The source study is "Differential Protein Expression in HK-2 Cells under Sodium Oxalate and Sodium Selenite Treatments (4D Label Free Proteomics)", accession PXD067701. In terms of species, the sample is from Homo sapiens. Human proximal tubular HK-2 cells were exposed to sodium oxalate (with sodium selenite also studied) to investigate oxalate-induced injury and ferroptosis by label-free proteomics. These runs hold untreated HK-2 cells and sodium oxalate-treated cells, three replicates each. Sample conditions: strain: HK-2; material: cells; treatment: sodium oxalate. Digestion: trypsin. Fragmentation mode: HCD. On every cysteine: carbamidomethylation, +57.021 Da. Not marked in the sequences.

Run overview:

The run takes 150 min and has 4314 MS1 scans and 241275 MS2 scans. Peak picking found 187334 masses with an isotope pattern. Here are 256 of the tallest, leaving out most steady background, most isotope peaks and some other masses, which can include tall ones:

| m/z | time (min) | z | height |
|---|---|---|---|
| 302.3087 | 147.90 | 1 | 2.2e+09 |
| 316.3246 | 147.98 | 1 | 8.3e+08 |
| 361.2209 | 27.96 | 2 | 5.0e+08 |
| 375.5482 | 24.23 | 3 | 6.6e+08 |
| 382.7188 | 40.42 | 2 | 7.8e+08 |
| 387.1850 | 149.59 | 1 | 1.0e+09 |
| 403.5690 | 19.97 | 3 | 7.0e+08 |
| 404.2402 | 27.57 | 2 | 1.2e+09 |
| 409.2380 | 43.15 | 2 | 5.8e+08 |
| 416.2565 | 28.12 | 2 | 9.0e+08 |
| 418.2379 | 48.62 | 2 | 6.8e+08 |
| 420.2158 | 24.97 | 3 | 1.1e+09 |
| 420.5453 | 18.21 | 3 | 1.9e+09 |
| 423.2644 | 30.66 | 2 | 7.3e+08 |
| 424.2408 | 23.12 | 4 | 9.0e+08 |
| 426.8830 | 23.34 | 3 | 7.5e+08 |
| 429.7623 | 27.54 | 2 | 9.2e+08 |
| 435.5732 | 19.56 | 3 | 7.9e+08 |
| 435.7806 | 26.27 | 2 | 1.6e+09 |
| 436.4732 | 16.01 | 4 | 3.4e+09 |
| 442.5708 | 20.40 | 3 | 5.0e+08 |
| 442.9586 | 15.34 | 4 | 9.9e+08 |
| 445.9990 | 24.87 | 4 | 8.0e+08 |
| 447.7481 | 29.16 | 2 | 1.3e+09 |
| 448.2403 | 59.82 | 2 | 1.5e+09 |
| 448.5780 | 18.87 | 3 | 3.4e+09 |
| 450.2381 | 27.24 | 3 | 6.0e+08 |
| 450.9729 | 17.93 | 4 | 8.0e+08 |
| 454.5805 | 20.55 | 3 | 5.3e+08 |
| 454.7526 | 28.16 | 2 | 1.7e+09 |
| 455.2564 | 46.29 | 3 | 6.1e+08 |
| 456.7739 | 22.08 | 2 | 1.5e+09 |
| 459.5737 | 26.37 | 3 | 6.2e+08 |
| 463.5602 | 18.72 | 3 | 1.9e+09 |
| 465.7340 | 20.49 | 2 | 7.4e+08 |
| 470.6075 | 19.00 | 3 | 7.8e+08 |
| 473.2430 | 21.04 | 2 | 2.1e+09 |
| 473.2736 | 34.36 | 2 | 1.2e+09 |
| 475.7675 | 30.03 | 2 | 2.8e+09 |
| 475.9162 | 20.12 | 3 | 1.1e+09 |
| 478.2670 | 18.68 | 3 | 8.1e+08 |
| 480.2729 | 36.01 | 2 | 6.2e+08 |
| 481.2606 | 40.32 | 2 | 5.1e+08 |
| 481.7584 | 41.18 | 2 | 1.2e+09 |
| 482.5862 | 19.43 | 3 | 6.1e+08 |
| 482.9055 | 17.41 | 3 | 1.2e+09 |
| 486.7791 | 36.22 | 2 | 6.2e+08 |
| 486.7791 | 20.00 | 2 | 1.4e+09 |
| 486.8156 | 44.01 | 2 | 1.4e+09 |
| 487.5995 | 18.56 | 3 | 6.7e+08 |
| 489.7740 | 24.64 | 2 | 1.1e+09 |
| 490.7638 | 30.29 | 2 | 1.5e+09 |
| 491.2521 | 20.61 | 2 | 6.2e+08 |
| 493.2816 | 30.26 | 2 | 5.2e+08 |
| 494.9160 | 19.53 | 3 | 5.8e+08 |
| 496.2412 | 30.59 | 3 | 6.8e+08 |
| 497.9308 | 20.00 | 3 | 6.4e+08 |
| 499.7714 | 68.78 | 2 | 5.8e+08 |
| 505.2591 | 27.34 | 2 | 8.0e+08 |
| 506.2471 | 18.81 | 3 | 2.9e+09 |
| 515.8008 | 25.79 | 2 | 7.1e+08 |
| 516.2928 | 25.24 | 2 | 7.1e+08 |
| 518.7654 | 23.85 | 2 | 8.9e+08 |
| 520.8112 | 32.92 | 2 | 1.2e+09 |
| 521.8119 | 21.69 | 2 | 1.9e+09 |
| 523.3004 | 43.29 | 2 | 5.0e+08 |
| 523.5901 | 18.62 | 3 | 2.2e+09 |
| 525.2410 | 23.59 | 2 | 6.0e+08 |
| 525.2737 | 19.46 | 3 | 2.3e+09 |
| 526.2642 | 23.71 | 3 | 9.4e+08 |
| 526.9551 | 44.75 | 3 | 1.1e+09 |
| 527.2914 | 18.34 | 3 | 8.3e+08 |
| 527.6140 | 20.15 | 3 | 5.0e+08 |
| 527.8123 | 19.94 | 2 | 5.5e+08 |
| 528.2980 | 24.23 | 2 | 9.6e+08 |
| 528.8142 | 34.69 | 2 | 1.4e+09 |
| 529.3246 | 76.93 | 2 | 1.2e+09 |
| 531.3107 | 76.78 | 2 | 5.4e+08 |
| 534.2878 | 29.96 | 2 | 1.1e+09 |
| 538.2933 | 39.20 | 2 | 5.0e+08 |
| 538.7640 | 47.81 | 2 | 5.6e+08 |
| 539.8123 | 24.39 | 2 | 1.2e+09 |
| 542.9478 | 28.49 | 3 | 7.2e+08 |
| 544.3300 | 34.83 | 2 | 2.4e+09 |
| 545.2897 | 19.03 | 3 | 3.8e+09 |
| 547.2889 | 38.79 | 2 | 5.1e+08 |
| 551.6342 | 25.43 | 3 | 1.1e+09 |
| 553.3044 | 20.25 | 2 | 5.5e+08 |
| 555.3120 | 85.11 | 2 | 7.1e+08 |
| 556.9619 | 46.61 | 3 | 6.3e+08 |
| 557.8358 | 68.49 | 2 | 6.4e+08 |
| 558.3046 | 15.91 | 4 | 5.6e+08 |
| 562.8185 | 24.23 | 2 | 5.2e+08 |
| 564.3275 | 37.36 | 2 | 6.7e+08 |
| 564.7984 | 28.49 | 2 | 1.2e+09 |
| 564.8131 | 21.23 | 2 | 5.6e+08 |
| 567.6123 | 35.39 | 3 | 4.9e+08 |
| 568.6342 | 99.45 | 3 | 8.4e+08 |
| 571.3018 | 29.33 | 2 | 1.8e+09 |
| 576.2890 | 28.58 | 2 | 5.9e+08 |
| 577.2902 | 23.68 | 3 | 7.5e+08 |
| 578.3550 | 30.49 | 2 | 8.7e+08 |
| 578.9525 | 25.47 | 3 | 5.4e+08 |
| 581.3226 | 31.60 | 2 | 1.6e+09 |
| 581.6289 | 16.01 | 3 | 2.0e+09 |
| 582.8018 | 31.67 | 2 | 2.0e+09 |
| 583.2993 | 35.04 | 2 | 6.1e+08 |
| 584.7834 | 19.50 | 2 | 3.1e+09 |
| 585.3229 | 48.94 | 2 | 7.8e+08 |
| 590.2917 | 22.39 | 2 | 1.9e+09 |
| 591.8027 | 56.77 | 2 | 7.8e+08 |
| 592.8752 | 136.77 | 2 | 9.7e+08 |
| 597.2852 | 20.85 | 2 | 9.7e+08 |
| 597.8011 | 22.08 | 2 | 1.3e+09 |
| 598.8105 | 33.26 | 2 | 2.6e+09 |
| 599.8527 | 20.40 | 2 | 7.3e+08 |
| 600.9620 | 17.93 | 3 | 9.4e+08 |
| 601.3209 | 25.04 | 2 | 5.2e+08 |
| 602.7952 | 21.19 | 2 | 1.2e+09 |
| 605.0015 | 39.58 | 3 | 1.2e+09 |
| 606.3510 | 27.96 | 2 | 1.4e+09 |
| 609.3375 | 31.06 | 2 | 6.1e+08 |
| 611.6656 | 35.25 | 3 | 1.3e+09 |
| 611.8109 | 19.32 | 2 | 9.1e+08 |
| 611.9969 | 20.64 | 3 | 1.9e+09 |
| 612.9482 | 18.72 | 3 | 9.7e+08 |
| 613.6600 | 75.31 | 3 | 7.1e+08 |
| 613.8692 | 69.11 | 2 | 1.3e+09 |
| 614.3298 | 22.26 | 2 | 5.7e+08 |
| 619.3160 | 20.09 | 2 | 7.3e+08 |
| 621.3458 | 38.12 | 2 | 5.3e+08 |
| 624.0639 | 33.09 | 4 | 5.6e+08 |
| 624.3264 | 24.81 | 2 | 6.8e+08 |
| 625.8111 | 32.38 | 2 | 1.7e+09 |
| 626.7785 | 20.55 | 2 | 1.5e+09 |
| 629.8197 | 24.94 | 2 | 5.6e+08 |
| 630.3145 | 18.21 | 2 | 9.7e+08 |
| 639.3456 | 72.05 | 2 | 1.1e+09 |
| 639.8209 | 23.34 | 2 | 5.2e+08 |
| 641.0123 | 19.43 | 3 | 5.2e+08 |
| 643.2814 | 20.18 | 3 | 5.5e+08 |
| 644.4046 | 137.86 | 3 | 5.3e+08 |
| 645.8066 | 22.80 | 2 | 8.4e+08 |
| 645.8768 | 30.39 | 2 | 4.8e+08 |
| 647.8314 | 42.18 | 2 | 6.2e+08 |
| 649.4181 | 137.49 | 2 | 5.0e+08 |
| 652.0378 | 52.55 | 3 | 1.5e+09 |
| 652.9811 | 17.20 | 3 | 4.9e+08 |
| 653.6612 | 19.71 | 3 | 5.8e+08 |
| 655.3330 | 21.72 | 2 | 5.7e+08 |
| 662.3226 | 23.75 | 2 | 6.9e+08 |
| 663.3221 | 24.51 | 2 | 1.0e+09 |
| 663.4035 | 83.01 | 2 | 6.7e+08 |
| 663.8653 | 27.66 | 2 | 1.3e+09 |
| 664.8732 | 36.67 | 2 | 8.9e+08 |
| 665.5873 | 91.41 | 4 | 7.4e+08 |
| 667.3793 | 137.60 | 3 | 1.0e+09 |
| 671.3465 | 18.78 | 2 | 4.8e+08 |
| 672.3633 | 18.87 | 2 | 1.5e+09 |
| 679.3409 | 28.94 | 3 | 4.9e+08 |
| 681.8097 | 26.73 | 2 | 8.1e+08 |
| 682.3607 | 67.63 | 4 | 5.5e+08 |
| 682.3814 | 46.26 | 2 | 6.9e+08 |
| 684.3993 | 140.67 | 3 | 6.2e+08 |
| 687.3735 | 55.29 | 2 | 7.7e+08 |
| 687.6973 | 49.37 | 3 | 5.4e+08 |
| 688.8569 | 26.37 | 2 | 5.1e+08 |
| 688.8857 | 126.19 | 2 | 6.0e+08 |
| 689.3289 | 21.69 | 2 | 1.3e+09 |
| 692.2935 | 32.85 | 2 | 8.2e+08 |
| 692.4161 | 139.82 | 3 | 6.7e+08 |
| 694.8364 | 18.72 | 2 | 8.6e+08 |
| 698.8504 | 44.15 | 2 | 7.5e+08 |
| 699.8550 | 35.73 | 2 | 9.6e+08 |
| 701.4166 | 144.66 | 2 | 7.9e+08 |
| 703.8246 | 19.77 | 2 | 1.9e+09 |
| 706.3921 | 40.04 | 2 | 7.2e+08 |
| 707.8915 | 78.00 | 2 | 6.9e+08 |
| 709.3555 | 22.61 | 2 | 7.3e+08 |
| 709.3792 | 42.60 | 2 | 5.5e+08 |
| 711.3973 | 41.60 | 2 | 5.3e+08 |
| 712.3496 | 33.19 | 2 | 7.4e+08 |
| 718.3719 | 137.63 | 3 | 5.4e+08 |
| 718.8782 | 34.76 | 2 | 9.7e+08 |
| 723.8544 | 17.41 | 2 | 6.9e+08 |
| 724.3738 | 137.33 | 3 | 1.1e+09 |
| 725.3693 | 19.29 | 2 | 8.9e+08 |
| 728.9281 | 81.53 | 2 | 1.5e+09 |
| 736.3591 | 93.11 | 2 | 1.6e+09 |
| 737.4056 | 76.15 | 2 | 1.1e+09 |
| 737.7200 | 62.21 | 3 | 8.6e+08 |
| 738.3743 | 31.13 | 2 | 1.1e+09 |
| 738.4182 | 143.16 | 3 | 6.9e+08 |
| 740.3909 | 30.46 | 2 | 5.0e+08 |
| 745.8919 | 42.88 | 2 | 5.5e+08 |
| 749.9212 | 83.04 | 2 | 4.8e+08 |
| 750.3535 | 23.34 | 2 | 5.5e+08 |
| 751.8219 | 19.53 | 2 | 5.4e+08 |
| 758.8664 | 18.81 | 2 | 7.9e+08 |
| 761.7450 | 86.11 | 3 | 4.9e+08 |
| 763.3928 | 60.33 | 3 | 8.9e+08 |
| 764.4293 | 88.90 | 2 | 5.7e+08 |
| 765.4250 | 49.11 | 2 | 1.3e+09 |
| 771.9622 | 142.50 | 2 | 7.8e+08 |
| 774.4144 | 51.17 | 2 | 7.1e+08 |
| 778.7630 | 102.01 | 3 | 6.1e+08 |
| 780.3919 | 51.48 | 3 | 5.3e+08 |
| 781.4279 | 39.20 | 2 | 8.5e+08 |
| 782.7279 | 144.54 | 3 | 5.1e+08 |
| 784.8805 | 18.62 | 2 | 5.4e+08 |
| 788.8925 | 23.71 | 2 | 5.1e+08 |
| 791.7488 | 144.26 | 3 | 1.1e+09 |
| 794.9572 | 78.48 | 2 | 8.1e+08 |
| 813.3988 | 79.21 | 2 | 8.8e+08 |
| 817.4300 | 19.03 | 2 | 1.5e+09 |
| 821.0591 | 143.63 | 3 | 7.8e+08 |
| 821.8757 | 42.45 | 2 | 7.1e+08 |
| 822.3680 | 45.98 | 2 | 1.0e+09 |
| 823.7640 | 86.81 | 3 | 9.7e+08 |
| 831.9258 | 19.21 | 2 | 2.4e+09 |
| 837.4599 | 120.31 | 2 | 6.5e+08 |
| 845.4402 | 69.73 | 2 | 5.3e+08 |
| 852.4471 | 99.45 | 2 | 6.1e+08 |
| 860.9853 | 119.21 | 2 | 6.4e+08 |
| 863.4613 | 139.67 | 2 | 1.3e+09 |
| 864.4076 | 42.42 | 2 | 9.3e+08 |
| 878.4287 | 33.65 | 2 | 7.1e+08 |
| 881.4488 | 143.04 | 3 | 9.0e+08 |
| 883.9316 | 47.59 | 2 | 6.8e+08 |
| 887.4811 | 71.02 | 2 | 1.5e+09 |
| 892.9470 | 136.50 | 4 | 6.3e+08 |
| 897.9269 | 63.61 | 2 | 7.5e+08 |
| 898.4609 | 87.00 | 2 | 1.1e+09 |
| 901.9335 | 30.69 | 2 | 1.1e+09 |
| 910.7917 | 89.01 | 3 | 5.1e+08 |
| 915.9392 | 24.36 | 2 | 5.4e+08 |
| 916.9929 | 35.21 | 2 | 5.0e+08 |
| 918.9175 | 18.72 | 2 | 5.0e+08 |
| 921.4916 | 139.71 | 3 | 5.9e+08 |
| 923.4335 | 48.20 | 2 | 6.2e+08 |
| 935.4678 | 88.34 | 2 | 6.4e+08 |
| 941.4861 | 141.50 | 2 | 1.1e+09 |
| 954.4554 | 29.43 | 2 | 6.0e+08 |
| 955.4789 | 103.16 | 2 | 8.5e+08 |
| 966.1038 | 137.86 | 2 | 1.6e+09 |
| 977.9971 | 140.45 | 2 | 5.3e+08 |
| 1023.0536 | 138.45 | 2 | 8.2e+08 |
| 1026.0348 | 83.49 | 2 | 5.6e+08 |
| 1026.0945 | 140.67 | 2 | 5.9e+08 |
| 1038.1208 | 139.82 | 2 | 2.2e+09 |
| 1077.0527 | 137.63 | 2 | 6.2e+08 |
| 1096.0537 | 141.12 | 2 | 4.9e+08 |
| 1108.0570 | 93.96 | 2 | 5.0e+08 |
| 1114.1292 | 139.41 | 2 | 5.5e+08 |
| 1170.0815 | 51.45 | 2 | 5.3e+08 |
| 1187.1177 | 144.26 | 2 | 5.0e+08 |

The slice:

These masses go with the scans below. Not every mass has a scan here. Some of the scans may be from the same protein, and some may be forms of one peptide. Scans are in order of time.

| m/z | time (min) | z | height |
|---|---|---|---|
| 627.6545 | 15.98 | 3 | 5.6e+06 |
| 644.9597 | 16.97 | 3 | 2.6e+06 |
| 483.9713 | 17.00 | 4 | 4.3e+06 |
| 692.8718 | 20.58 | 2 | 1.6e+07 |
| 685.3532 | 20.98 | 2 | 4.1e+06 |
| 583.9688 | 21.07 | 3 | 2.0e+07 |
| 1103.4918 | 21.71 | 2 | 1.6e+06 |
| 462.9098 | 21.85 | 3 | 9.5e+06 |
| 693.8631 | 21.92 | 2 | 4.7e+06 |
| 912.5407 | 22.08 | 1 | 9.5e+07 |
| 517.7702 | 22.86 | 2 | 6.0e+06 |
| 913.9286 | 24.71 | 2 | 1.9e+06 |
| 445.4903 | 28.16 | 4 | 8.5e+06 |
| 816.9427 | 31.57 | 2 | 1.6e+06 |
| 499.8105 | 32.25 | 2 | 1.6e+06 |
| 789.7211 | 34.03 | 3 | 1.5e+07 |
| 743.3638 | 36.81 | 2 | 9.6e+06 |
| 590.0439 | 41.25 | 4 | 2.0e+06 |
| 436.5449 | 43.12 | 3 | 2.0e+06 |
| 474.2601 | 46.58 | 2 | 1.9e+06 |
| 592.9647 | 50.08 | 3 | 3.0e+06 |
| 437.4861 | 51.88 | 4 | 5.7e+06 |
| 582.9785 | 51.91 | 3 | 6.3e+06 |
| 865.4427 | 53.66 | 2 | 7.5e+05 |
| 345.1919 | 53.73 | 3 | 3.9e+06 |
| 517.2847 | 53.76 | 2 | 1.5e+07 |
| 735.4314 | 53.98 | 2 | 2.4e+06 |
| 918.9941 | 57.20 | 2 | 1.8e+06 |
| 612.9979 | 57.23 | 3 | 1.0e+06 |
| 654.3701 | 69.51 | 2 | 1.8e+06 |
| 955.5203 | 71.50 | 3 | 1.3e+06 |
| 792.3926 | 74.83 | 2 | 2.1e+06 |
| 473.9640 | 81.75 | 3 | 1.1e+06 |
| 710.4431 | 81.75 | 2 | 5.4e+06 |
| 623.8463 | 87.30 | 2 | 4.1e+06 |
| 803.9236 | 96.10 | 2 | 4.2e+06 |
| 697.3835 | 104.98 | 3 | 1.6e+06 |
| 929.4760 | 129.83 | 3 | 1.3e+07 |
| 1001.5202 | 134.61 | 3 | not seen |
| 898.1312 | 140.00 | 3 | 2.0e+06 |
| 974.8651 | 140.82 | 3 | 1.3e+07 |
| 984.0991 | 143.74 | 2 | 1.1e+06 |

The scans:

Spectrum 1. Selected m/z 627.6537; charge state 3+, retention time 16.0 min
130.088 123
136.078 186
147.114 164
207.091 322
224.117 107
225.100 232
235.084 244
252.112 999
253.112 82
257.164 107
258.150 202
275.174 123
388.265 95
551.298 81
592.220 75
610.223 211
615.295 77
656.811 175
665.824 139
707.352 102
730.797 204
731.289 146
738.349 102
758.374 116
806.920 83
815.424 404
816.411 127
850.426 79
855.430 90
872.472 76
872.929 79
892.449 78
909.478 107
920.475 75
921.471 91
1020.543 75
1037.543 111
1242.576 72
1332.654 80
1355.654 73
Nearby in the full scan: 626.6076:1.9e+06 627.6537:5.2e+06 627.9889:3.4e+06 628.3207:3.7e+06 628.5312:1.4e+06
Peak identities: 252.11 [b2], 815.42 [y14 2+], 235.08 [b2-NH3], 258.15 [y2-NH3], 136.08 [immonium Y], 656.81 [b12-H2O 2+], 147.11 [y1], 665.82 [b12 2+], 275.17 [y2], 130.09 [y1-NH3], 758.37 [y13-NH3 2+], 1037.54 [y8], 257.16 [y2-H2O], 224.12 [a2], 909.48 [y7], 707.35 [b7], 738.35 [b13-H2O 2+], 388.27 [y3], 806.92 [y14-NH3 2+], 1332.65 [y11], 892.45 [y7-NH3], 615.30 [b11 2+]
Candidates:
1) HNPTVTGHQEQTYLQK (confidence 99%)
Source protein: La-related protein 4 (LARP4, Q71RC2)

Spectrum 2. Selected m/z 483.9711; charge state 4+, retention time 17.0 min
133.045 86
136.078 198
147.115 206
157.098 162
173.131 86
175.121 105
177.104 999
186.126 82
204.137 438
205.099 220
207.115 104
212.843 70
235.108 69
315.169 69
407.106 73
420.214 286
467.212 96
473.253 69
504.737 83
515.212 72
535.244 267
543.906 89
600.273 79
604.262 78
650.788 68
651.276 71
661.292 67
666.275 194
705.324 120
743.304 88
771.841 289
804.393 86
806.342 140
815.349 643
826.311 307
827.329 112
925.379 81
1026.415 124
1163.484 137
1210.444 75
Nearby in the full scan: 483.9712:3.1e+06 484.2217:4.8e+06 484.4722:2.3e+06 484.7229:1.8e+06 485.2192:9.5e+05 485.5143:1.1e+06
Peak identities: 177.10 [internal-GF-CO], 815.35 [y15 2+], 204.14 [y2], 826.31 [y7], 771.84 [y14 2+], 420.21 [y4], 535.24 [y5], 205.10 [internal-GF], 147.12 [y1], 666.28 [y6], 157.10 [b2], 806.34 [y15-H2O 2+], 1163.48 [y10], 1026.42 [y9], 207.12 [internal-FS-CO], 543.91 [y15 3+], 743.30 [y13 2+], 133.05 [immonium C(cam)], 504.74 [b10 2+], 186.13 [y2-H2O], 925.38 [y8], 407.11 [internal-CMD], 315.17 [y3-H2O], 235.11 [internal-FS], 650.79 [y11 2+]
Candidates:
1) VGFSGGQHHTVCMDSEGK (confidence 99%)
Source protein: Regulator of chromosome condensation (RCC1, P18754)

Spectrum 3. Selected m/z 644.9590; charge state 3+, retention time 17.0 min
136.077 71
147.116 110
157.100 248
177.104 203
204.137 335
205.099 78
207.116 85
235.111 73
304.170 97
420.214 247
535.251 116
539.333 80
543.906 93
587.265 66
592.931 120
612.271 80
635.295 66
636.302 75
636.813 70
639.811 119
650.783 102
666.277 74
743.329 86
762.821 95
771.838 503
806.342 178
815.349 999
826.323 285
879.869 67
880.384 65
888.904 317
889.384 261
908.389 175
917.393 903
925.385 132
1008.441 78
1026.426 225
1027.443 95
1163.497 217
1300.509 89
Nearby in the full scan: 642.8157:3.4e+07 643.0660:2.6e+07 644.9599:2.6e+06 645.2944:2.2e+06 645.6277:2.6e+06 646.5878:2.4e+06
The same neutral mass as scan 2, in a different charge state and at about the same time. Shared peaks include that scan's y7, y8, y9, y10, y11 2+, y14 2+, y15 2+ and y15 3+.
Peak identities: 815.35 [y15 2+], 917.39 [y17 2+], 771.84 [y14 2+], 204.14 [y2], 826.32 [y7], 157.10 [b2], 420.21 [y4], 1026.43 [y9], 1163.50 [y10], 177.10 [internal-GF-CO], 806.34 [y15-H2O 2+], 908.39 [y17-H2O 2+], 925.39 [y8], 535.25 [y5], 147.12 [y1], 650.78 [y11 2+], 304.17 [b3], 762.82 [y14-H2O 2+], 543.91 [y15 3+], 743.33 [y13 2+], 207.12 [internal-FS-CO], 1008.44 [y9-H2O], 205.10 [internal-GF], 666.28 [y6], 235.11 [internal-FS], 879.87 [y16-H2O 2+], 880.38 [y16-NH3 2+]
Candidates:
1) VGFSGGQHHTVCMDSEGK (confidence 99%)
Source protein: Regulator of chromosome condensation (RCC1, P18754)

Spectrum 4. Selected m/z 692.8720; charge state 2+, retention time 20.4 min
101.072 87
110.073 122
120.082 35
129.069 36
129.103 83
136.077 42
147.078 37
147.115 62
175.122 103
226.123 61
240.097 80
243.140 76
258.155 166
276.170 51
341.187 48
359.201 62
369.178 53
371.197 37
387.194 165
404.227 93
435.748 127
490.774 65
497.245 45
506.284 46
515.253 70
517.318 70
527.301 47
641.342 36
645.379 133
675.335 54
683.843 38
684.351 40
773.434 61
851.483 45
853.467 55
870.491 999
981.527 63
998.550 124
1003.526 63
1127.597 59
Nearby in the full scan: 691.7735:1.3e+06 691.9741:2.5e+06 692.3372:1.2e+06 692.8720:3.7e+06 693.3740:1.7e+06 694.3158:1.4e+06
Peak identities: 870.49 [y8], 387.19 [b4], 645.38 [y6], 435.75 [y8 2+], 998.55 [y9], 175.12 [y1], 404.23 [y3], 101.07 [immonium Q], 517.32 [y4], 515.25 [b5], 490.77 [y9-H2O 2+], 981.53 [y9-NH3], 773.43 [y7], 226.12 [internal-QP], 1127.60 [y10], 853.47 [y8-NH3], 369.18 [b4-H2O], 276.17 [y2], 497.25 [b5-H2O], 684.35 [precursor-NH3 2+], 371.20 [internal-LEQ], 129.07 [internal-GA]
Candidates:
1) SGLEQPQGALQTR (confidence 99%)
Source protein: WD repeat-containing protein 74 (WDR74, Q6RFH5)

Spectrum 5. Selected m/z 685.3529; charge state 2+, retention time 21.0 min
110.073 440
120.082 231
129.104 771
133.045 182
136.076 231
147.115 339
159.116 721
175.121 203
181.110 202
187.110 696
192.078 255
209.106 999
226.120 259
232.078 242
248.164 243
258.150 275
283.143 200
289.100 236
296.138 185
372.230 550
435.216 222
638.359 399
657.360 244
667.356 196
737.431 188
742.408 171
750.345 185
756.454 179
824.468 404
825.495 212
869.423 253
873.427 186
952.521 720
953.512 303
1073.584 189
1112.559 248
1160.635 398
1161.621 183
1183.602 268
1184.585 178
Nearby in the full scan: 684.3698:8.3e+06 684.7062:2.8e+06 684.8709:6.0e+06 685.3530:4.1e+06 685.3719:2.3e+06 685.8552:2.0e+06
Peak identities: 129.10 [y1-H2O], 159.12 [a2], 952.52 [y10], 187.11 [b2], 824.47 [y8], 638.36 [y6], 147.12 [y1], 258.15 [b3], 1183.60 [y12], 1112.56 [y11], 248.16 [y2], 289.10 [internal-ACG], 136.08 [immonium Y], 737.43 [y7], 133.05 [immonium C(cam)]
Candidates:
1) SVACGASVGYAVTK (confidence 99%)
Source protein: Regulator of chromosome condensation (RCC1, P18754)

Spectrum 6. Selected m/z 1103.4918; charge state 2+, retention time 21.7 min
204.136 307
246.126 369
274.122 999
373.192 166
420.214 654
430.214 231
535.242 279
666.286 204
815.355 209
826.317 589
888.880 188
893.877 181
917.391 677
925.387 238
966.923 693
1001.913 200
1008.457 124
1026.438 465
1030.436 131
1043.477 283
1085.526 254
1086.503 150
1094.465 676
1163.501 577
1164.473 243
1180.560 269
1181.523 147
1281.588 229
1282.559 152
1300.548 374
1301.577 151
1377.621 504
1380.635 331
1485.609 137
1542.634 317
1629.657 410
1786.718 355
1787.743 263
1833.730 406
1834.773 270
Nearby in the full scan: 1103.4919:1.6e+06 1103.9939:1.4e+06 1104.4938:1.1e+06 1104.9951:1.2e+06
Against scan 2, the neutral mass is about 273.11 Da heavier. The peaks in common include that scan's y4, y5, y6, y7, y8, y9, y10 and y15 2+. Moved by the same mass: that scan's b2 to 430.21 (b4 here).
Peak identities: 274.12 [b2], 966.92 [y18 2+], 917.39 [y17 2+], 1094.47 [precursor-H2O 2+], 420.21 [y4], 826.32 [y7], 1163.50 [y10], 1026.44 [y9], 1629.66 [y15], 1833.73 [y17], 1300.55 [y11], 246.13 [a2], 1786.72 [b16], 1380.64 [b13], 1542.63 [y14], 204.14 [y2], 1043.48 [b10], 535.24 [y5], 1180.56 [b11], 925.39 [y8], 430.21 [b4], 1281.59 [b12], 815.36 [y15 2+], 666.29 [y6], 1001.91 [b18 2+], 888.88 [y16 2+], 893.88 [b16 2+], 373.19 [b3], 1282.56 [y11-H2O], 1485.61 [y13], 1030.44 [b19 2+]
Candidates:
1) SWVGFSGGQHHTVCMDSEGK (confidence 99%)
Source protein: Regulator of chromosome condensation (RCC1, P18754)

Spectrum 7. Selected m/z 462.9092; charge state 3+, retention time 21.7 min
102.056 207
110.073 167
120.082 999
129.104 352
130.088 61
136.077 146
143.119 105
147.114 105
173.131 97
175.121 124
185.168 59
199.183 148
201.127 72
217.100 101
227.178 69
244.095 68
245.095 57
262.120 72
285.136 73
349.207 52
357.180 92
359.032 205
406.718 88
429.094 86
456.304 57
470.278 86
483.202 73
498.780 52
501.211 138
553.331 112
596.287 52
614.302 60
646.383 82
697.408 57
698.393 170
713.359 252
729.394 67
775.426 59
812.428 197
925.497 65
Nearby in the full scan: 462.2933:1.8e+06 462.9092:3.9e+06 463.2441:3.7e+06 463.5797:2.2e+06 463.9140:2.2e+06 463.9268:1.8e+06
Peak identities: 120.08 [immonium F], 713.36 [y5], 102.06 [immonium E], 812.43 [y6], 110.07 [immonium H], 175.12 [y1], 553.33 [y4], 357.18 [y5 2+], 406.72 [y6 2+], 262.12 [b2], 244.10 [internal-NE], 245.10 [b2-NH3], 498.78 [y8 2+]
Candidates:
1) FNEALVCHQIR (confidence 99%)
Source protein: Unconventional myosin-Ib (MYO1B, O43795)

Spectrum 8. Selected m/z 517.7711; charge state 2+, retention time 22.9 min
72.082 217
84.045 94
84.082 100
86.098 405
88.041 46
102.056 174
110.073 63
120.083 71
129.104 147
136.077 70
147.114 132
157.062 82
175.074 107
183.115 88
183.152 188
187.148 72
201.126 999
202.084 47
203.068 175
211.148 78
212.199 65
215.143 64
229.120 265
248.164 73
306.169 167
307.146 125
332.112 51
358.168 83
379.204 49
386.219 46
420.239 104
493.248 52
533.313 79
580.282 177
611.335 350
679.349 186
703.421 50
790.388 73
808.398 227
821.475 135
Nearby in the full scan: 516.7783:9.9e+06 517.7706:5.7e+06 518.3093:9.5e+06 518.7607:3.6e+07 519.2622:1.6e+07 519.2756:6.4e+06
Peak identities: 86.10 [immonium L/I], 72.08 [immonium V], 203.07 [b2], 102.06 [immonium E], 129.10 [y1-H2O], 147.11 [y1], 307.15 [y2], 175.07 [a2], 84.08 [immonium K-NH3], 84.05 [immonium E-H2O], 533.31 [y4], 332.11 [b3], 703.42 [y6], 88.04 [immonium D]
Candidates:
1) SDEAVILCK (confidence 85%)
Source protein: 26S proteasome non-ATPase regulatory subunit 13 (PSMD13, Q9UNM6)

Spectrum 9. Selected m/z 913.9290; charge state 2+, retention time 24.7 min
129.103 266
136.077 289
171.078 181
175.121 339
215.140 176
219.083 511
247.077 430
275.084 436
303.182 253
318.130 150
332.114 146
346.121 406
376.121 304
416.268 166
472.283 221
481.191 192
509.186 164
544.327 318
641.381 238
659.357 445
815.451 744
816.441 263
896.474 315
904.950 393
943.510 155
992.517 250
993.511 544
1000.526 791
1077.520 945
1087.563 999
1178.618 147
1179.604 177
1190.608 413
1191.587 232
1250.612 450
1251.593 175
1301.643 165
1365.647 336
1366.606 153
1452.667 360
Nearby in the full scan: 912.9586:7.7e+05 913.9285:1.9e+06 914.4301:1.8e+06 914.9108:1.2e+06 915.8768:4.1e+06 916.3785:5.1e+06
Peak identities: 1077.52 [y10], 275.08 [b3], 1190.61 [y11], 346.12 [b4], 136.08 [immonium Y], 129.10 [y1-H2O], 481.19 [a5], 1301.64 [y12-NH3], 509.19 [b5]
Candidates:
1) CGGAYQIGTTANEDLEK (confidence 90%)
Source protein: NBAS subunit of NRZ tethering complex (NBAS, A2RRP1)

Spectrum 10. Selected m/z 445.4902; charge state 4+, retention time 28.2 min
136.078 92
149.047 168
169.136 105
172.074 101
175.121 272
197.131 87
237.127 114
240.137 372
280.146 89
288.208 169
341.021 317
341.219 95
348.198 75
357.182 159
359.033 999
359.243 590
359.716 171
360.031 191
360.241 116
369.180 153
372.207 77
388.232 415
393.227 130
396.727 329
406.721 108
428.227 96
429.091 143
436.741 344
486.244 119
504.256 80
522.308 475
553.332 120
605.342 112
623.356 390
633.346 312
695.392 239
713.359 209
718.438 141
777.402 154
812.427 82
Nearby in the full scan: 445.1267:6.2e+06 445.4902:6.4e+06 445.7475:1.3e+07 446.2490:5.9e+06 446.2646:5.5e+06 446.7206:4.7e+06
Relative to scan 7, this peptide measures about 392.23 Da heavier. The peaks in common include scan 7's y1, y4, y5, y5 2+, y6 and y6 2+.
Peak identities: 175.12 [y1], 713.36 [y5], 288.21 [y2], 357.18 [y5 2+], 393.23 [b4], 553.33 [y4], 406.72 [y6 2+], 280.15 [b3], 812.43 [y6]
Candidates:
1) AAHIFNEALVCHQIR (confidence 99%)
Source protein: Unconventional myosin-Ib (MYO1B, O43795)

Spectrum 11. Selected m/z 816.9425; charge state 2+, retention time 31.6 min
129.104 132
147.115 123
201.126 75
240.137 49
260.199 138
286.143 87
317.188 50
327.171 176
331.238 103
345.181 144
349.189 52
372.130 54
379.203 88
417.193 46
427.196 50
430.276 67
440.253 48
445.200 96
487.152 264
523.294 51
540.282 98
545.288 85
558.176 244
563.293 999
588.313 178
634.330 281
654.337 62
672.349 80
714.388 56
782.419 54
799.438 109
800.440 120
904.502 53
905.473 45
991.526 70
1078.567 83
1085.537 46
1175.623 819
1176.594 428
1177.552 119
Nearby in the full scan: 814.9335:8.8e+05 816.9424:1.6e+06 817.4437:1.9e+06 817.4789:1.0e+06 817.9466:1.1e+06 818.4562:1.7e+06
Peak identities: 1175.62 [y12], 588.31 [y12 2+], 327.17 [b4-H2O], 345.18 [b4], 1078.57 [y11], 201.13 [b2], 991.53 [y10], 904.50 [y9], 349.19 [y3], 317.19 [a4], 240.14 [b3-H2O], 440.25 [b5-H2O]
Candidates:
1) ISGSLPSSGSLQAVSSR (confidence 90%)
Source protein: Rab11 family-interacting protein 5 (RAB11FIP5, Q9BXF6)

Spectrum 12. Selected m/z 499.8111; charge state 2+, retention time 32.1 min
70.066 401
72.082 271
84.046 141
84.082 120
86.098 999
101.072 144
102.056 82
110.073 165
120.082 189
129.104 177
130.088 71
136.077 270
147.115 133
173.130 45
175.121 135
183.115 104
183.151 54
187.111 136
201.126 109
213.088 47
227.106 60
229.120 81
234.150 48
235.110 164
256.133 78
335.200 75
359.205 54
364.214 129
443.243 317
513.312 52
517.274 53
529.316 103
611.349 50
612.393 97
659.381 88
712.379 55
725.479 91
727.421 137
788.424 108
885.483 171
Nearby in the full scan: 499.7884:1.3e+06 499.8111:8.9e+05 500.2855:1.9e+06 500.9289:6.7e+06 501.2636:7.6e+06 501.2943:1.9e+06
Peak identities: 86.10 [immonium L/I], 70.07 [immonium P], 72.08 [immonium V], 101.07 [immonium Q], 84.05 [immonium Q-NH3], 175.12 [y1], 612.39 [y5], 725.48 [y6], 256.13 [b3-H2O], 513.31 [y4]
Candidates:
1) SSVLVQPLR (confidence 70%)
Source protein: La-related protein 4 (LARP4, Q71RC2), if the peptide is right

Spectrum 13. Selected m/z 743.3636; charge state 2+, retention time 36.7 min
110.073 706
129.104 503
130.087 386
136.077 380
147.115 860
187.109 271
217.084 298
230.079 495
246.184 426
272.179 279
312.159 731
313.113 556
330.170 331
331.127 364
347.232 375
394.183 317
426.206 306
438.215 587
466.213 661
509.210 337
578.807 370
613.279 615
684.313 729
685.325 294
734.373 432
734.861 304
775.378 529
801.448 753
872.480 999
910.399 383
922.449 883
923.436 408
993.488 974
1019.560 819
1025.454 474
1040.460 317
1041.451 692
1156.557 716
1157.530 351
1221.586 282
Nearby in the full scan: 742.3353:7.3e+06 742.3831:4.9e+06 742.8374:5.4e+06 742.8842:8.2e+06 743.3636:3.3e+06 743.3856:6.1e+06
Peak identities: 993.49 [y9], 922.45 [y8], 312.16 [b3-H2O], 1156.56 [y10], 775.38 [y7], 136.08 [immonium Y], 330.17 [b3], 217.08 [b2]
Candidates:
1) DTLYAFNSGNVER (confidence 90%)
Source protein: 26S proteasome non-ATPase regulatory subunit 13 (PSMD13, Q9UNM6)

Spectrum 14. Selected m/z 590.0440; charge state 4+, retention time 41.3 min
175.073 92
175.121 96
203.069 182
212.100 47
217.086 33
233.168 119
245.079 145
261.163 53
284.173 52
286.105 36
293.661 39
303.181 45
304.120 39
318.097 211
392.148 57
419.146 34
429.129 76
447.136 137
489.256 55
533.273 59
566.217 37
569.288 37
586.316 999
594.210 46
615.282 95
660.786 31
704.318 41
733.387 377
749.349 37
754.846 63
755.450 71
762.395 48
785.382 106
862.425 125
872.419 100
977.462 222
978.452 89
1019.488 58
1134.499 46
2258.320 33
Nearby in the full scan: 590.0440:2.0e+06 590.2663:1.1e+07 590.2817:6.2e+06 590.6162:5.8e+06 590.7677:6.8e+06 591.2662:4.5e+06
Peak identities: none made
Candidates: unidentified

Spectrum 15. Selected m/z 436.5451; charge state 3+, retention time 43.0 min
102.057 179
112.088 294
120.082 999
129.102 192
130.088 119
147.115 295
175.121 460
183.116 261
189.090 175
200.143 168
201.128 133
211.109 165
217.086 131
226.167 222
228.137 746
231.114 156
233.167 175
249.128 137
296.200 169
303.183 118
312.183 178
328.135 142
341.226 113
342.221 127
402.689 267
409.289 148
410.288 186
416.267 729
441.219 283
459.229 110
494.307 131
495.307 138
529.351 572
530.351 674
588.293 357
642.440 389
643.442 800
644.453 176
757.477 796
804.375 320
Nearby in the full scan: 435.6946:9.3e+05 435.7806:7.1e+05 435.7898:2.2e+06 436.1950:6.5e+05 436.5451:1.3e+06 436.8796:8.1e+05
Peak identities: 120.08 [immonium F], 175.12 [y1], 588.29 [y4], 804.38 [y6], 112.09 [immonium R-NH3], 441.22 [y3], 402.69 [y6 2+], 102.06 [a1], 312.18 [y2], 459.23 [y7 2+]
Candidates:
1) ENFISEFEHR (confidence 99%)
Source protein: 26S proteasome non-ATPase regulatory subunit 13 (PSMD13, Q9UNM6)

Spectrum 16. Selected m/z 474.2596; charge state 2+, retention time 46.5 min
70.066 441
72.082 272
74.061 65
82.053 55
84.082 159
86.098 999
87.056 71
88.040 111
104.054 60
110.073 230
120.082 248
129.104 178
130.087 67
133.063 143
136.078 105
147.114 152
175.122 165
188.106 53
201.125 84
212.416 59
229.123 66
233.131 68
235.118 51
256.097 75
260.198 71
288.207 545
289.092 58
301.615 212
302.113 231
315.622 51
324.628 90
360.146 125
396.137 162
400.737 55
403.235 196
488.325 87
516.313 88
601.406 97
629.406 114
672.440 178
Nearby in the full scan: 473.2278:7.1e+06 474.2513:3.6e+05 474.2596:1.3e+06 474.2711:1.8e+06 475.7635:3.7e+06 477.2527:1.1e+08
Peak identities: 86.10 [immonium L/I], 288.21 [y2], 672.44 [y6], 175.12 [y1], 88.04 [a1], 601.41 [y5], 488.33 [y4]
Candidates:
1) DCALSLIR (confidence 99%)
Source protein: NBAS subunit of NRZ tethering complex (NBAS, A2RRP1)

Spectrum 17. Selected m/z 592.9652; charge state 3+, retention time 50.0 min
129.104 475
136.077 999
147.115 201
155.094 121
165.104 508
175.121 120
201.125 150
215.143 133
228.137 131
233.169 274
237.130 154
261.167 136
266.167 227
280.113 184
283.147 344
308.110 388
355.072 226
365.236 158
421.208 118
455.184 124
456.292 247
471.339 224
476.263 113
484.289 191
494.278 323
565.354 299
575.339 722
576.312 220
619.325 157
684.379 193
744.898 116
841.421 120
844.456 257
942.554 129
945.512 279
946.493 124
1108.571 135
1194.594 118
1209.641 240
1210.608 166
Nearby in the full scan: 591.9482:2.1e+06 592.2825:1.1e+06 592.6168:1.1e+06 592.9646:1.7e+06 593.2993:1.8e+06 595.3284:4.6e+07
Peak identities: 136.08 [immonium Y], 129.10 [y1-H2O], 308.11 [b2], 844.46 [y7], 147.12 [y1], 280.11 [a2], 1108.57 [y9]
Candidates:
1) FCFITYTDEEPVKK (confidence 40%)
Source protein: Heterogeneous nuclear ribonucleoprotein D-like (HNRNPDL, O14979), if the peptide is right

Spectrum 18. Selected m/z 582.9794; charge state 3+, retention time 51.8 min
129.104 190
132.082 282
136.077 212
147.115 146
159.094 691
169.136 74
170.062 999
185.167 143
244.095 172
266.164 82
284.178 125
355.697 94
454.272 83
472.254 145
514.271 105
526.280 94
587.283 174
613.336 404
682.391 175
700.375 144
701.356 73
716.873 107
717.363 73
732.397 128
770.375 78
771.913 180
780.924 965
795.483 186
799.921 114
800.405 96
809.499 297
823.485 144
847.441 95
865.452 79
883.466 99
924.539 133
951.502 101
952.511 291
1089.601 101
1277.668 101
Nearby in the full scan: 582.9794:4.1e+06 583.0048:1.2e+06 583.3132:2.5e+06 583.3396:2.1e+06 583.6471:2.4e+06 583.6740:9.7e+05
Peak identities: 780.92 [y13 2+], 159.09 [immonium W], 136.08 [immonium Y], 129.10 [y1-H2O], 771.91 [y13-H2O 2+], 587.28 [y5], 147.12 [y1], 472.25 [y4], 700.38 [y6], 732.40 [y12 2+], 284.18 [y2], 883.47 [b7-NH3], 847.44 [y7], 266.16 [y2-H2O], 770.38 [b6-NH3]
Candidates:
1) WPSRPYLFLDSTHK (confidence 99%)
Source protein: Unconventional myosin-Ib (MYO1B, O43795)

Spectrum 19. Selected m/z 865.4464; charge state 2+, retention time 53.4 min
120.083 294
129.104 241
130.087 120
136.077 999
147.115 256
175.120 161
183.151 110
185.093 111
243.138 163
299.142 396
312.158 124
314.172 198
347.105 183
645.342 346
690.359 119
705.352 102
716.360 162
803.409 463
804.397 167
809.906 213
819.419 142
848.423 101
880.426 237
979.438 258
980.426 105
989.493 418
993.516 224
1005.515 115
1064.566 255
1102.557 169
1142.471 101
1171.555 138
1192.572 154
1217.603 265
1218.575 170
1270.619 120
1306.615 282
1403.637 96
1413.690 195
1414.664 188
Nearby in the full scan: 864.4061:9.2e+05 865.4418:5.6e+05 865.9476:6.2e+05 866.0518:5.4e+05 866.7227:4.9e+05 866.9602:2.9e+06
Peak identities: 803.41 [y8], 989.49 [y9], 299.14 [b3-H2O], 645.34 [y6], 1217.60 [y11], 1413.69 [y13], 1102.56 [y10], 716.36 [y7], 175.12 [y1], 312.16 [internal-PVD], 185.09 [b2-H2O]
Candidates:
1) TTNPVDLWSAPSSQAR (confidence 90%)
Source protein: NPC intracellular cholesterol transporter 1 (NPC1, O15118)

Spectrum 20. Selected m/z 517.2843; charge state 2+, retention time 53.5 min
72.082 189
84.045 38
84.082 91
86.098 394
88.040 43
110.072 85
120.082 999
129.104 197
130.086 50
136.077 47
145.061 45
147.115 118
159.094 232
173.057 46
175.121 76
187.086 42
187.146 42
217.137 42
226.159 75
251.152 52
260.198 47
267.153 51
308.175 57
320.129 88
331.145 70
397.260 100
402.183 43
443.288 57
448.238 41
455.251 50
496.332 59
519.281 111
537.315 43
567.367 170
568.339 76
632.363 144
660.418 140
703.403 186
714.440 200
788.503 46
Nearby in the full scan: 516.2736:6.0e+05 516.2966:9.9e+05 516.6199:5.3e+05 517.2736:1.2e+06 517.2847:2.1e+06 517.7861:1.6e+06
Peak identities: 120.08 [immonium F], 86.10 [immonium L/I], 714.44 [y6], 129.10 [y1-H2O], 72.08 [immonium V], 567.37 [y5], 147.12 [y1], 397.26 [y3], 84.08 [immonium K-NH3], 320.13 [b3], 110.07 [immonium H], 496.33 [y4], 308.18 [internal-AVH], 251.15 [internal-HL], 130.09 [y1-NH3], 260.20 [y2], 173.06 [b2], 145.06 [a2], 88.04 [a1]
Candidates:
1) DGFFAVHLK (confidence 99%)
Source protein: Unconventional myosin-Ib (MYO1B, O43795)

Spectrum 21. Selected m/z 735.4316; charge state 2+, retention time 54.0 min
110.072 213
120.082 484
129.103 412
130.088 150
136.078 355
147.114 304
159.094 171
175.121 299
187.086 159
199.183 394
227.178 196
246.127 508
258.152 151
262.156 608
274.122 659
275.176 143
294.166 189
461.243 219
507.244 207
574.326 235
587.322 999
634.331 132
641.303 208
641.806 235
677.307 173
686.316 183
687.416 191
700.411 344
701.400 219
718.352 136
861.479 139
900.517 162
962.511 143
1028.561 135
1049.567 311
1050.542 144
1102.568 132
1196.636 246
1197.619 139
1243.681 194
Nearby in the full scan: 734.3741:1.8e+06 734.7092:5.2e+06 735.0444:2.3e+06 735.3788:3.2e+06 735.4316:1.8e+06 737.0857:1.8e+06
Peak identities: 129.10 [y1-H2O], 199.18 [a2], 147.11 [y1], 574.33 [y5], 461.24 [y4], 227.18 [b2], 1243.68 [y11], 687.42 [y6], 258.15 [y2-NH3], 130.09 [y1-NH3], 275.18 [y2]
Candidates:
1) LLTNNNLLLADQK (confidence 99%)
Source protein: Unconventional myosin-Ib (MYO1B, O43795)

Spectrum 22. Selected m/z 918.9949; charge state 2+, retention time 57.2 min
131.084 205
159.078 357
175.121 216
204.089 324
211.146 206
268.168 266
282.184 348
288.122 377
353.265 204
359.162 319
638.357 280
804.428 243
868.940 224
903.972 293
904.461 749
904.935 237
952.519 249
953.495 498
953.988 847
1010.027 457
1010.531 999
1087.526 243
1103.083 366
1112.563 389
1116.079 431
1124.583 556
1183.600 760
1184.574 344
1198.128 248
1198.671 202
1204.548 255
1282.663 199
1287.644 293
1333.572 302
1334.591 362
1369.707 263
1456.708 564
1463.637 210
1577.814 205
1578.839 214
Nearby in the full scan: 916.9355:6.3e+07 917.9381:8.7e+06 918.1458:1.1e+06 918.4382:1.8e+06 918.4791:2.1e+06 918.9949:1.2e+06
Relative to scan 5, this peptide measures about 467.28 Da heavier. Recurring here: scan 5's y6, y10, y11 and y12.
Peak identities: 1183.60 [y12], 1456.71 [y15], 1112.56 [y11], 282.18 [b3], 638.36 [y6], 1369.71 [y14], 952.52 [y10], 211.15 [b2], 1282.66 [y13]
Candidates:
1) LPAVSSVACGASVGYAVTK (confidence 90%)
Source protein: Regulator of chromosome condensation (RCC1, P18754)

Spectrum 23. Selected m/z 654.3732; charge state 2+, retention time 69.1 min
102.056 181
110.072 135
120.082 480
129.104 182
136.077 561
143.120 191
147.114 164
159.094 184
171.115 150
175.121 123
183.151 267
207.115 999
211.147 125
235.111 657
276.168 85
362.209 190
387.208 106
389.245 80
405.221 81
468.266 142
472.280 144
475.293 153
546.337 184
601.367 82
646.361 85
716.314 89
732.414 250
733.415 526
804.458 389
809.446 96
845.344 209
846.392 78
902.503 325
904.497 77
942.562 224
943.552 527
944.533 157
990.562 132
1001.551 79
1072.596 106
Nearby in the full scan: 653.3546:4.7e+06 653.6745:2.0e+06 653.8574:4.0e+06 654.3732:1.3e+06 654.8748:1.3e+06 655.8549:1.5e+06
Peak identities: 733.42 [y7], 120.08 [immonium F], 804.46 [y8], 143.12 [a2], 129.10 [y1-H2O], 102.06 [immonium E], 147.11 [y1], 171.12 [b2], 990.56 [y10], 387.21 [b4-H2O], 405.22 [b4], 389.25 [y3]
Candidates:
1) GIFSVASASVIEK (confidence 99%)
Source protein: Heat shock 70 kDa protein 4L (HSPA4L, O95757)

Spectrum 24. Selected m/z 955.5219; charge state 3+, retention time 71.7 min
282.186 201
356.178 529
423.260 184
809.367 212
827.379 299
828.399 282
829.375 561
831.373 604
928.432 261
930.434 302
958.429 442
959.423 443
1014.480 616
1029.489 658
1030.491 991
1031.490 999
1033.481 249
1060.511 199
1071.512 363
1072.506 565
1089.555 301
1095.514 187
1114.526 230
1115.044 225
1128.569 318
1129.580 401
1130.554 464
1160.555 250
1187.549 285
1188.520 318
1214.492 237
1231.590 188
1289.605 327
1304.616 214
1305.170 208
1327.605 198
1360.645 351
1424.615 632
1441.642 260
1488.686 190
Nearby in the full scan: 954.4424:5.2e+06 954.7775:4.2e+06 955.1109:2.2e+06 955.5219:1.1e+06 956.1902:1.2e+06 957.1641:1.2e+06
Peak identities: 1014.48 [y19 2+], 1072.51 [y10-NH3], 1071.51 [y10-H2O], 1360.65 [y13], 1289.61 [y12], 1160.56 [y11], 1114.53 [y21 2+], 1488.69 [y14]
Candidates:
1) KKPALVSIPEDVVQAEAGGMHTVCLSK (confidence 60%)
Source protein: Regulator of chromosome condensation (RCC1, P18754), if the peptide is right

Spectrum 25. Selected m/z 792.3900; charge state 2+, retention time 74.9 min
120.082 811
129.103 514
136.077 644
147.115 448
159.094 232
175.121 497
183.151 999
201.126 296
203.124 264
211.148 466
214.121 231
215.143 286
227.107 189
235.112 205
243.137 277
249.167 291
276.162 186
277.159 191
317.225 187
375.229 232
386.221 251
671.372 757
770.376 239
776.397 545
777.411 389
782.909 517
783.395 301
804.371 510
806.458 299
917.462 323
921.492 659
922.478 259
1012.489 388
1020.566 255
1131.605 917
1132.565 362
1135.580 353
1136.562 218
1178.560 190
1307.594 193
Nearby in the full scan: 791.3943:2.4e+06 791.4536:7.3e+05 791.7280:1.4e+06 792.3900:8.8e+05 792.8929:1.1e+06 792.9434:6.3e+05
Peak identities: 120.08 [immonium F], 136.08 [immonium Y], 804.37 [y6], 175.12 [y1], 917.46 [y7], 783.40 [precursor-H2O 2+], 249.17 [a2], 1307.59 [y10], 277.16 [b2], 1178.56 [y9]
Candidates:
1) LYENFISEFEHR (confidence 90%)
Source protein: 26S proteasome non-ATPase regulatory subunit 13 (PSMD13, Q9UNM6)

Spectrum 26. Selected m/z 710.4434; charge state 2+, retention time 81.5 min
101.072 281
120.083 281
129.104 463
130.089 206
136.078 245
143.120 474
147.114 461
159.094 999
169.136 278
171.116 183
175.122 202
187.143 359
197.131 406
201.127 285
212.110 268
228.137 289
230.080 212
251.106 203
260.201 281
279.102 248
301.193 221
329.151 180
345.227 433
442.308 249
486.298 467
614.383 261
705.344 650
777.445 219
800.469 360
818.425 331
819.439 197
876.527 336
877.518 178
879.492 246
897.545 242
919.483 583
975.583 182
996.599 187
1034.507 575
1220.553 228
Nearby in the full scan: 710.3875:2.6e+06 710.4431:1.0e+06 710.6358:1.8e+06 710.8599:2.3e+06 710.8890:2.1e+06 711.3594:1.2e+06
Peak identities: 129.10 [y1-H2O], 147.11 [y1], 197.13 [b2], 101.07 [immonium Q], 169.14 [a2], 442.31 [y4], 879.49 [b8], 897.55 [y8], 130.09 [y1-NH3], 996.60 [y9]
Candidates:
1) VPVQVQLDVPVVK (confidence 99%)
Source protein: Regulator of chromosome condensation (RCC1, P18754)

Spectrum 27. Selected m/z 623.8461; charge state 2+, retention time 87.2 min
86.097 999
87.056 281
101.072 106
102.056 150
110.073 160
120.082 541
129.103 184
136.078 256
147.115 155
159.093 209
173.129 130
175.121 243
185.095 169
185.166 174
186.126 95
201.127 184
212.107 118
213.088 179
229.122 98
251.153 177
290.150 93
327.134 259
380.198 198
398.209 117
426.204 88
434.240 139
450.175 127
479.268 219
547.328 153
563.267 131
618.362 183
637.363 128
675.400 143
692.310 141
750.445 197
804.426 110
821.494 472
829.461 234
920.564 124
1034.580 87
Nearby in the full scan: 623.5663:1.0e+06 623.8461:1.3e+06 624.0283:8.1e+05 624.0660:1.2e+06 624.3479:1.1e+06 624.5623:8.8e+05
Peak identities: 86.10 [immonium L/I], 120.08 [immonium F], 821.49 [y7], 87.06 [immonium N], 327.13 [b3], 750.45 [y6], 129.10 [y1-H2O], 213.09 [b2], 185.10 [a2], 147.12 [y1], 102.06 [immonium E], 637.36 [y5], 920.56 [y8], 398.21 [a4], 426.20 [b4]
Candidates:
1) DPNVALTFLEK (confidence 99%)
Source protein: 26S proteasome non-ATPase regulatory subunit 13 (PSMD13, Q9UNM6)

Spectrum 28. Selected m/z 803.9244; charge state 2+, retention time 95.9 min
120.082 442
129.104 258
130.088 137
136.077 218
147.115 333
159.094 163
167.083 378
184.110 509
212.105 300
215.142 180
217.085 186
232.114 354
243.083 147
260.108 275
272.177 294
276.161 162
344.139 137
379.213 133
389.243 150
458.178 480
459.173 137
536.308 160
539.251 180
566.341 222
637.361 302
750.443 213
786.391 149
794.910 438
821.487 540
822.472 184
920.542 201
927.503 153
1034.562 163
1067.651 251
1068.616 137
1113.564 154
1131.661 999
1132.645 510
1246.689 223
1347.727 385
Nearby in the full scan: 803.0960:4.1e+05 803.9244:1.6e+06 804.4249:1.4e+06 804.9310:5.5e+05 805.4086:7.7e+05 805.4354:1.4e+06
Against scan 27, the neutral mass is about 360.16 Da heavier. Shared peaks include that scan's y1, y5, y6 and y7.
Peak identities: 1131.66 [y10], 821.49 [y7], 184.11 [internal-PN-CO], 458.18 [b4-H2O], 120.08 [immonium F], 794.91 [precursor-H2O 2+], 1347.73 [y12], 232.11 [a2], 147.12 [y1], 637.36 [y5], 212.11 [internal-PN], 260.11 [b2], 129.10 [y1-H2O], 1246.69 [y11], 750.44 [y6], 920.54 [y8], 217.09 [internal-TD], 215.14 [internal-LT], 276.16 [y2], 536.31 [y4], 389.24 [y3], 243.08 [b2-NH3], 130.09 [y1-NH3]
Candidates:
1) QMTDPNVALTFLEK (confidence 99%)
Source protein: 26S proteasome non-ATPase regulatory subunit 13 (PSMD13, Q9UNM6)

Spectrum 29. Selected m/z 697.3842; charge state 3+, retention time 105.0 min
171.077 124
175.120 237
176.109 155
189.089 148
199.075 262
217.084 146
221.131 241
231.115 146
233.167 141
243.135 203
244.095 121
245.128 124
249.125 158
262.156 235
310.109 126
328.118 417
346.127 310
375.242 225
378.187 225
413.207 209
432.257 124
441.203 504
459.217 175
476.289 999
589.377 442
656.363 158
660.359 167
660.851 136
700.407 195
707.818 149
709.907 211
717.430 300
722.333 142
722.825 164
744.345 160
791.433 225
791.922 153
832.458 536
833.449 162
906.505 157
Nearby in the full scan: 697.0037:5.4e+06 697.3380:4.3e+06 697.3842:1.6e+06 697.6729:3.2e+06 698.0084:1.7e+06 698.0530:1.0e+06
Peak identities: 221.13 [a2], 791.43 [y14 2+], 378.19 [b3-H2O], 660.36 [y12 2+], 656.36 [y6], 249.13 [b2], 906.51 [y8], 231.12 [b2-H2O]
Candidates:
1) FTFLYVGDQLHLNPQVAK (confidence 90%)
Source protein: Histone-lysine N-methyltransferase NSD2 (NSD2, O96028)

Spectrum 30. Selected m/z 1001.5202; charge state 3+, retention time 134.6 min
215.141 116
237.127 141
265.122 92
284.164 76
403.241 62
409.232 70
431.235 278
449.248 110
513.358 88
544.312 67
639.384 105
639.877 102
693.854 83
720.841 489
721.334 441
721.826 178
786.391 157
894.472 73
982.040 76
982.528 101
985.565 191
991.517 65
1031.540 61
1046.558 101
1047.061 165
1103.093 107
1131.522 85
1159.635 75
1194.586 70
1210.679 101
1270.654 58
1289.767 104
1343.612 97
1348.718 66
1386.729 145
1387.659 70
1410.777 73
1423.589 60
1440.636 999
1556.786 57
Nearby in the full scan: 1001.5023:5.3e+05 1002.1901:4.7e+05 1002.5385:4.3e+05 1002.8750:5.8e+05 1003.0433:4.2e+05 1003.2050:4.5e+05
Peak identities: 1047.06 [y18-NH3 2+], 237.13 [a2], 1046.56 [y18-H2O 2+], 982.53 [y17-H2O 2+], 265.12 [b2], 894.47 [y8], 1194.59 [y10], 409.23 [y3], 991.52 [y17 2+], 1031.54 [y9]
Candidates:
1) TYAQESNVQALEILFTYHGSDLLPHR (confidence 60%)
Source protein: NBAS subunit of NRZ tethering complex (NBAS, A2RRP1), if the peptide is right

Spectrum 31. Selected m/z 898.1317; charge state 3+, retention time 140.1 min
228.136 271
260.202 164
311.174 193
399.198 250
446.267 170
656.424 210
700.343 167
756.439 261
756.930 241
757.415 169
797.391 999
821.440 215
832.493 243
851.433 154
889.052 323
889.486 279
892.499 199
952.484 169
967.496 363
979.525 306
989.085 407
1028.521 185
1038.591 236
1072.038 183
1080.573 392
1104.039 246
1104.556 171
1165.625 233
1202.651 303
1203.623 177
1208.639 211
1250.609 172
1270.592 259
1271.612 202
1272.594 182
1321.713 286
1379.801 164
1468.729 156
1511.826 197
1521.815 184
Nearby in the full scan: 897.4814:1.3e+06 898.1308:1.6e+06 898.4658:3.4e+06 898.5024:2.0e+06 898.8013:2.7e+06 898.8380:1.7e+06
Peak identities: 1080.57 [y10], 979.53 [y9], 1321.71 [y12], 228.14 [b3], 821.44 [y7], 1208.64 [y11], 892.50 [y8], 311.17 [b4-H2O], 1521.82 [y14], 1272.59 [b11], 446.27 [y4], 260.20 [y2]
Candidates:
1) VGATYFMTYHTVLQTSADFIDALK (confidence 90%)
Source protein: NPC intracellular cholesterol transporter 1 (NPC1, O15118)

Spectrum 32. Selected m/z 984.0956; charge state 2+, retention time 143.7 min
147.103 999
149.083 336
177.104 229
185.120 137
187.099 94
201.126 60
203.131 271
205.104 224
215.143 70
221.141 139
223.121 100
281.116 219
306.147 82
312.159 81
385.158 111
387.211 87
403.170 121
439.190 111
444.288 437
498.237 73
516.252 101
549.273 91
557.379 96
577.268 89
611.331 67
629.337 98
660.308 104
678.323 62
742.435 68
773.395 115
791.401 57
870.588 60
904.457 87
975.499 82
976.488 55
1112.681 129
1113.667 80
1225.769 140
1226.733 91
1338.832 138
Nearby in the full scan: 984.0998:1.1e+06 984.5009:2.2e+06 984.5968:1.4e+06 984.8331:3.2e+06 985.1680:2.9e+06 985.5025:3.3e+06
Peak identities: 444.29 [y4], 1225.77 [y11], 1112.68 [y10], 403.17 [b3], 385.16 [b3-H2O], 516.25 [b4], 629.34 [b5], 557.38 [y5], 387.21 [internal-LCL], 215.14 [a2], 742.44 [b6], 611.33 [b5-H2O]
Candidates:
1) ELCLLLLNQSLLLPSLK (confidence 90%)
Source protein: NBAS subunit of NRZ tethering complex (NBAS, A2RRP1)

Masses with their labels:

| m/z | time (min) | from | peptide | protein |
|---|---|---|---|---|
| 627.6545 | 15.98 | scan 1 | HNPTVTGHQEQTYLQK | LARP4 |
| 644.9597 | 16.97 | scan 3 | VGFSGGQHHTVCMDSEGK | RCC1 |
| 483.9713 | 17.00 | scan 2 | VGFSGGQHHTVCMDSEGK | RCC1 |
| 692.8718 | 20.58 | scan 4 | SGLEQPQGALQTR | WDR74 |
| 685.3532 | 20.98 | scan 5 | SVACGASVGYAVTK | RCC1 |
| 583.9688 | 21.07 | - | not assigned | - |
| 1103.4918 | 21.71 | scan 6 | SWVGFSGGQHHTVCMDSEGK | RCC1 |
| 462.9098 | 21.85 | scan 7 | FNEALVCHQIR | MYO1B |
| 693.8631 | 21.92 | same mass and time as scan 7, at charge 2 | FNEALVCHQIR | MYO1B |
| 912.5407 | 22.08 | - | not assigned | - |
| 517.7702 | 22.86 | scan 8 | SDEAVILCK | PSMD13 |
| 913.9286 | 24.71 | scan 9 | CGGAYQIGTTANEDLEK | NBAS |
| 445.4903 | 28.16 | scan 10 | AAHIFNEALVCHQIR | MYO1B |
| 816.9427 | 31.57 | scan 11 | ISGSLPSSGSLQAVSSR | RAB11FIP5 |
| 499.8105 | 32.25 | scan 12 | SSVLVQPLR (uncertain) | LARP4, if the peptide is right |
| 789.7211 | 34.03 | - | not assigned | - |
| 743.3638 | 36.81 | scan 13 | DTLYAFNSGNVER | PSMD13 |
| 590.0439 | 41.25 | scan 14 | not assigned | - |
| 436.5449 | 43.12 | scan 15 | ENFISEFEHR | PSMD13 |
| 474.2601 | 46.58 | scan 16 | DCALSLIR | NBAS |
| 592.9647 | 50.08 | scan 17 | FCFITYTDEEPVKK (only a guess) | HNRNPDL, if the peptide is right |
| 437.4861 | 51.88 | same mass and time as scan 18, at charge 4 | WPSRPYLFLDSTHK | MYO1B |
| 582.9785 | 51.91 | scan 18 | WPSRPYLFLDSTHK | MYO1B |
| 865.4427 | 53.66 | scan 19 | TTNPVDLWSAPSSQAR | NPC1 |
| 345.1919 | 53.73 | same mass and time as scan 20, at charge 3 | DGFFAVHLK | MYO1B |
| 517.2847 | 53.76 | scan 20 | DGFFAVHLK | MYO1B |
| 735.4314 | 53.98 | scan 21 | LLTNNNLLLADQK | MYO1B |
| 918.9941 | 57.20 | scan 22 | LPAVSSVACGASVGYAVTK | RCC1 |
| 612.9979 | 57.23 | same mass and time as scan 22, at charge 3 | LPAVSSVACGASVGYAVTK | RCC1 |
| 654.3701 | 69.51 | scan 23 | GIFSVASASVIEK | HSPA4L |
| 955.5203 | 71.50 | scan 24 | KKPALVSIPEDVVQAEAGGMHTVCLSK (uncertain) | RCC1, if the peptide is right |
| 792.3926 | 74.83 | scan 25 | LYENFISEFEHR | PSMD13 |
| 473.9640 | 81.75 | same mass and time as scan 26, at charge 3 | VPVQVQLDVPVVK | RCC1 |
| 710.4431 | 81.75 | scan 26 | VPVQVQLDVPVVK | RCC1 |
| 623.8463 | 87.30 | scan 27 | DPNVALTFLEK | PSMD13 |
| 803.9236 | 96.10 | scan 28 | QMTDPNVALTFLEK | PSMD13 |
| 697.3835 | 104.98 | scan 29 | FTFLYVGDQLHLNPQVAK | NSD2 |
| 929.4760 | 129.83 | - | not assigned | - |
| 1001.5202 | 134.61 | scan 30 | TYAQESNVQALEILFTYHGSDLLPHR (uncertain) | NBAS, if the peptide is right |
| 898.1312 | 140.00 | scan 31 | VGATYFMTYHTVLQTSADFIDALK | NPC1 |
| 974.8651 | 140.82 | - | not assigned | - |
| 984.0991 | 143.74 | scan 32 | ELCLLLLNQSLLLPSLK | NBAS |

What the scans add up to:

- Scans 2, 3, 5, 6, 22 and 26: 5 peptides of Regulator of chromosome condensation (RCC1, P18754). These scans cover residues 164-176, 295-314 and 344-362 of its 421 residues. Scan 24 may belong here too.
- Scans 7, 10, 18, 20 and 21: 5 peptides of Unconventional myosin-Ib (MYO1B, O43795). These scans cover residues 603-617, 899-912, 1009-1021 and 1044-1052 of its 1136 residues.
- Scans 8, 13, 15, 25, 27 and 28: 6 peptides of 26S proteasome non-ATPase regulatory subunit 13 (PSMD13, Q9UNM6). These scans cover residues 59-70, 86-99, 107-115 and 235-247 of its 376 residues.
- Scans 9, 16 and 32: 3 peptides of NBAS subunit of NRZ tethering complex (NBAS, A2RRP1). These scans cover residues 861-868, 1453-1469 and 2241-2257 of its 2371 residues. Scan 30 may belong here too.
- Scans 19 and 31: 2 peptides of NPC intracellular cholesterol transporter 1 (NPC1, O15118). These scans cover residues 374-389 and 1033-1056 of its 1278 residues.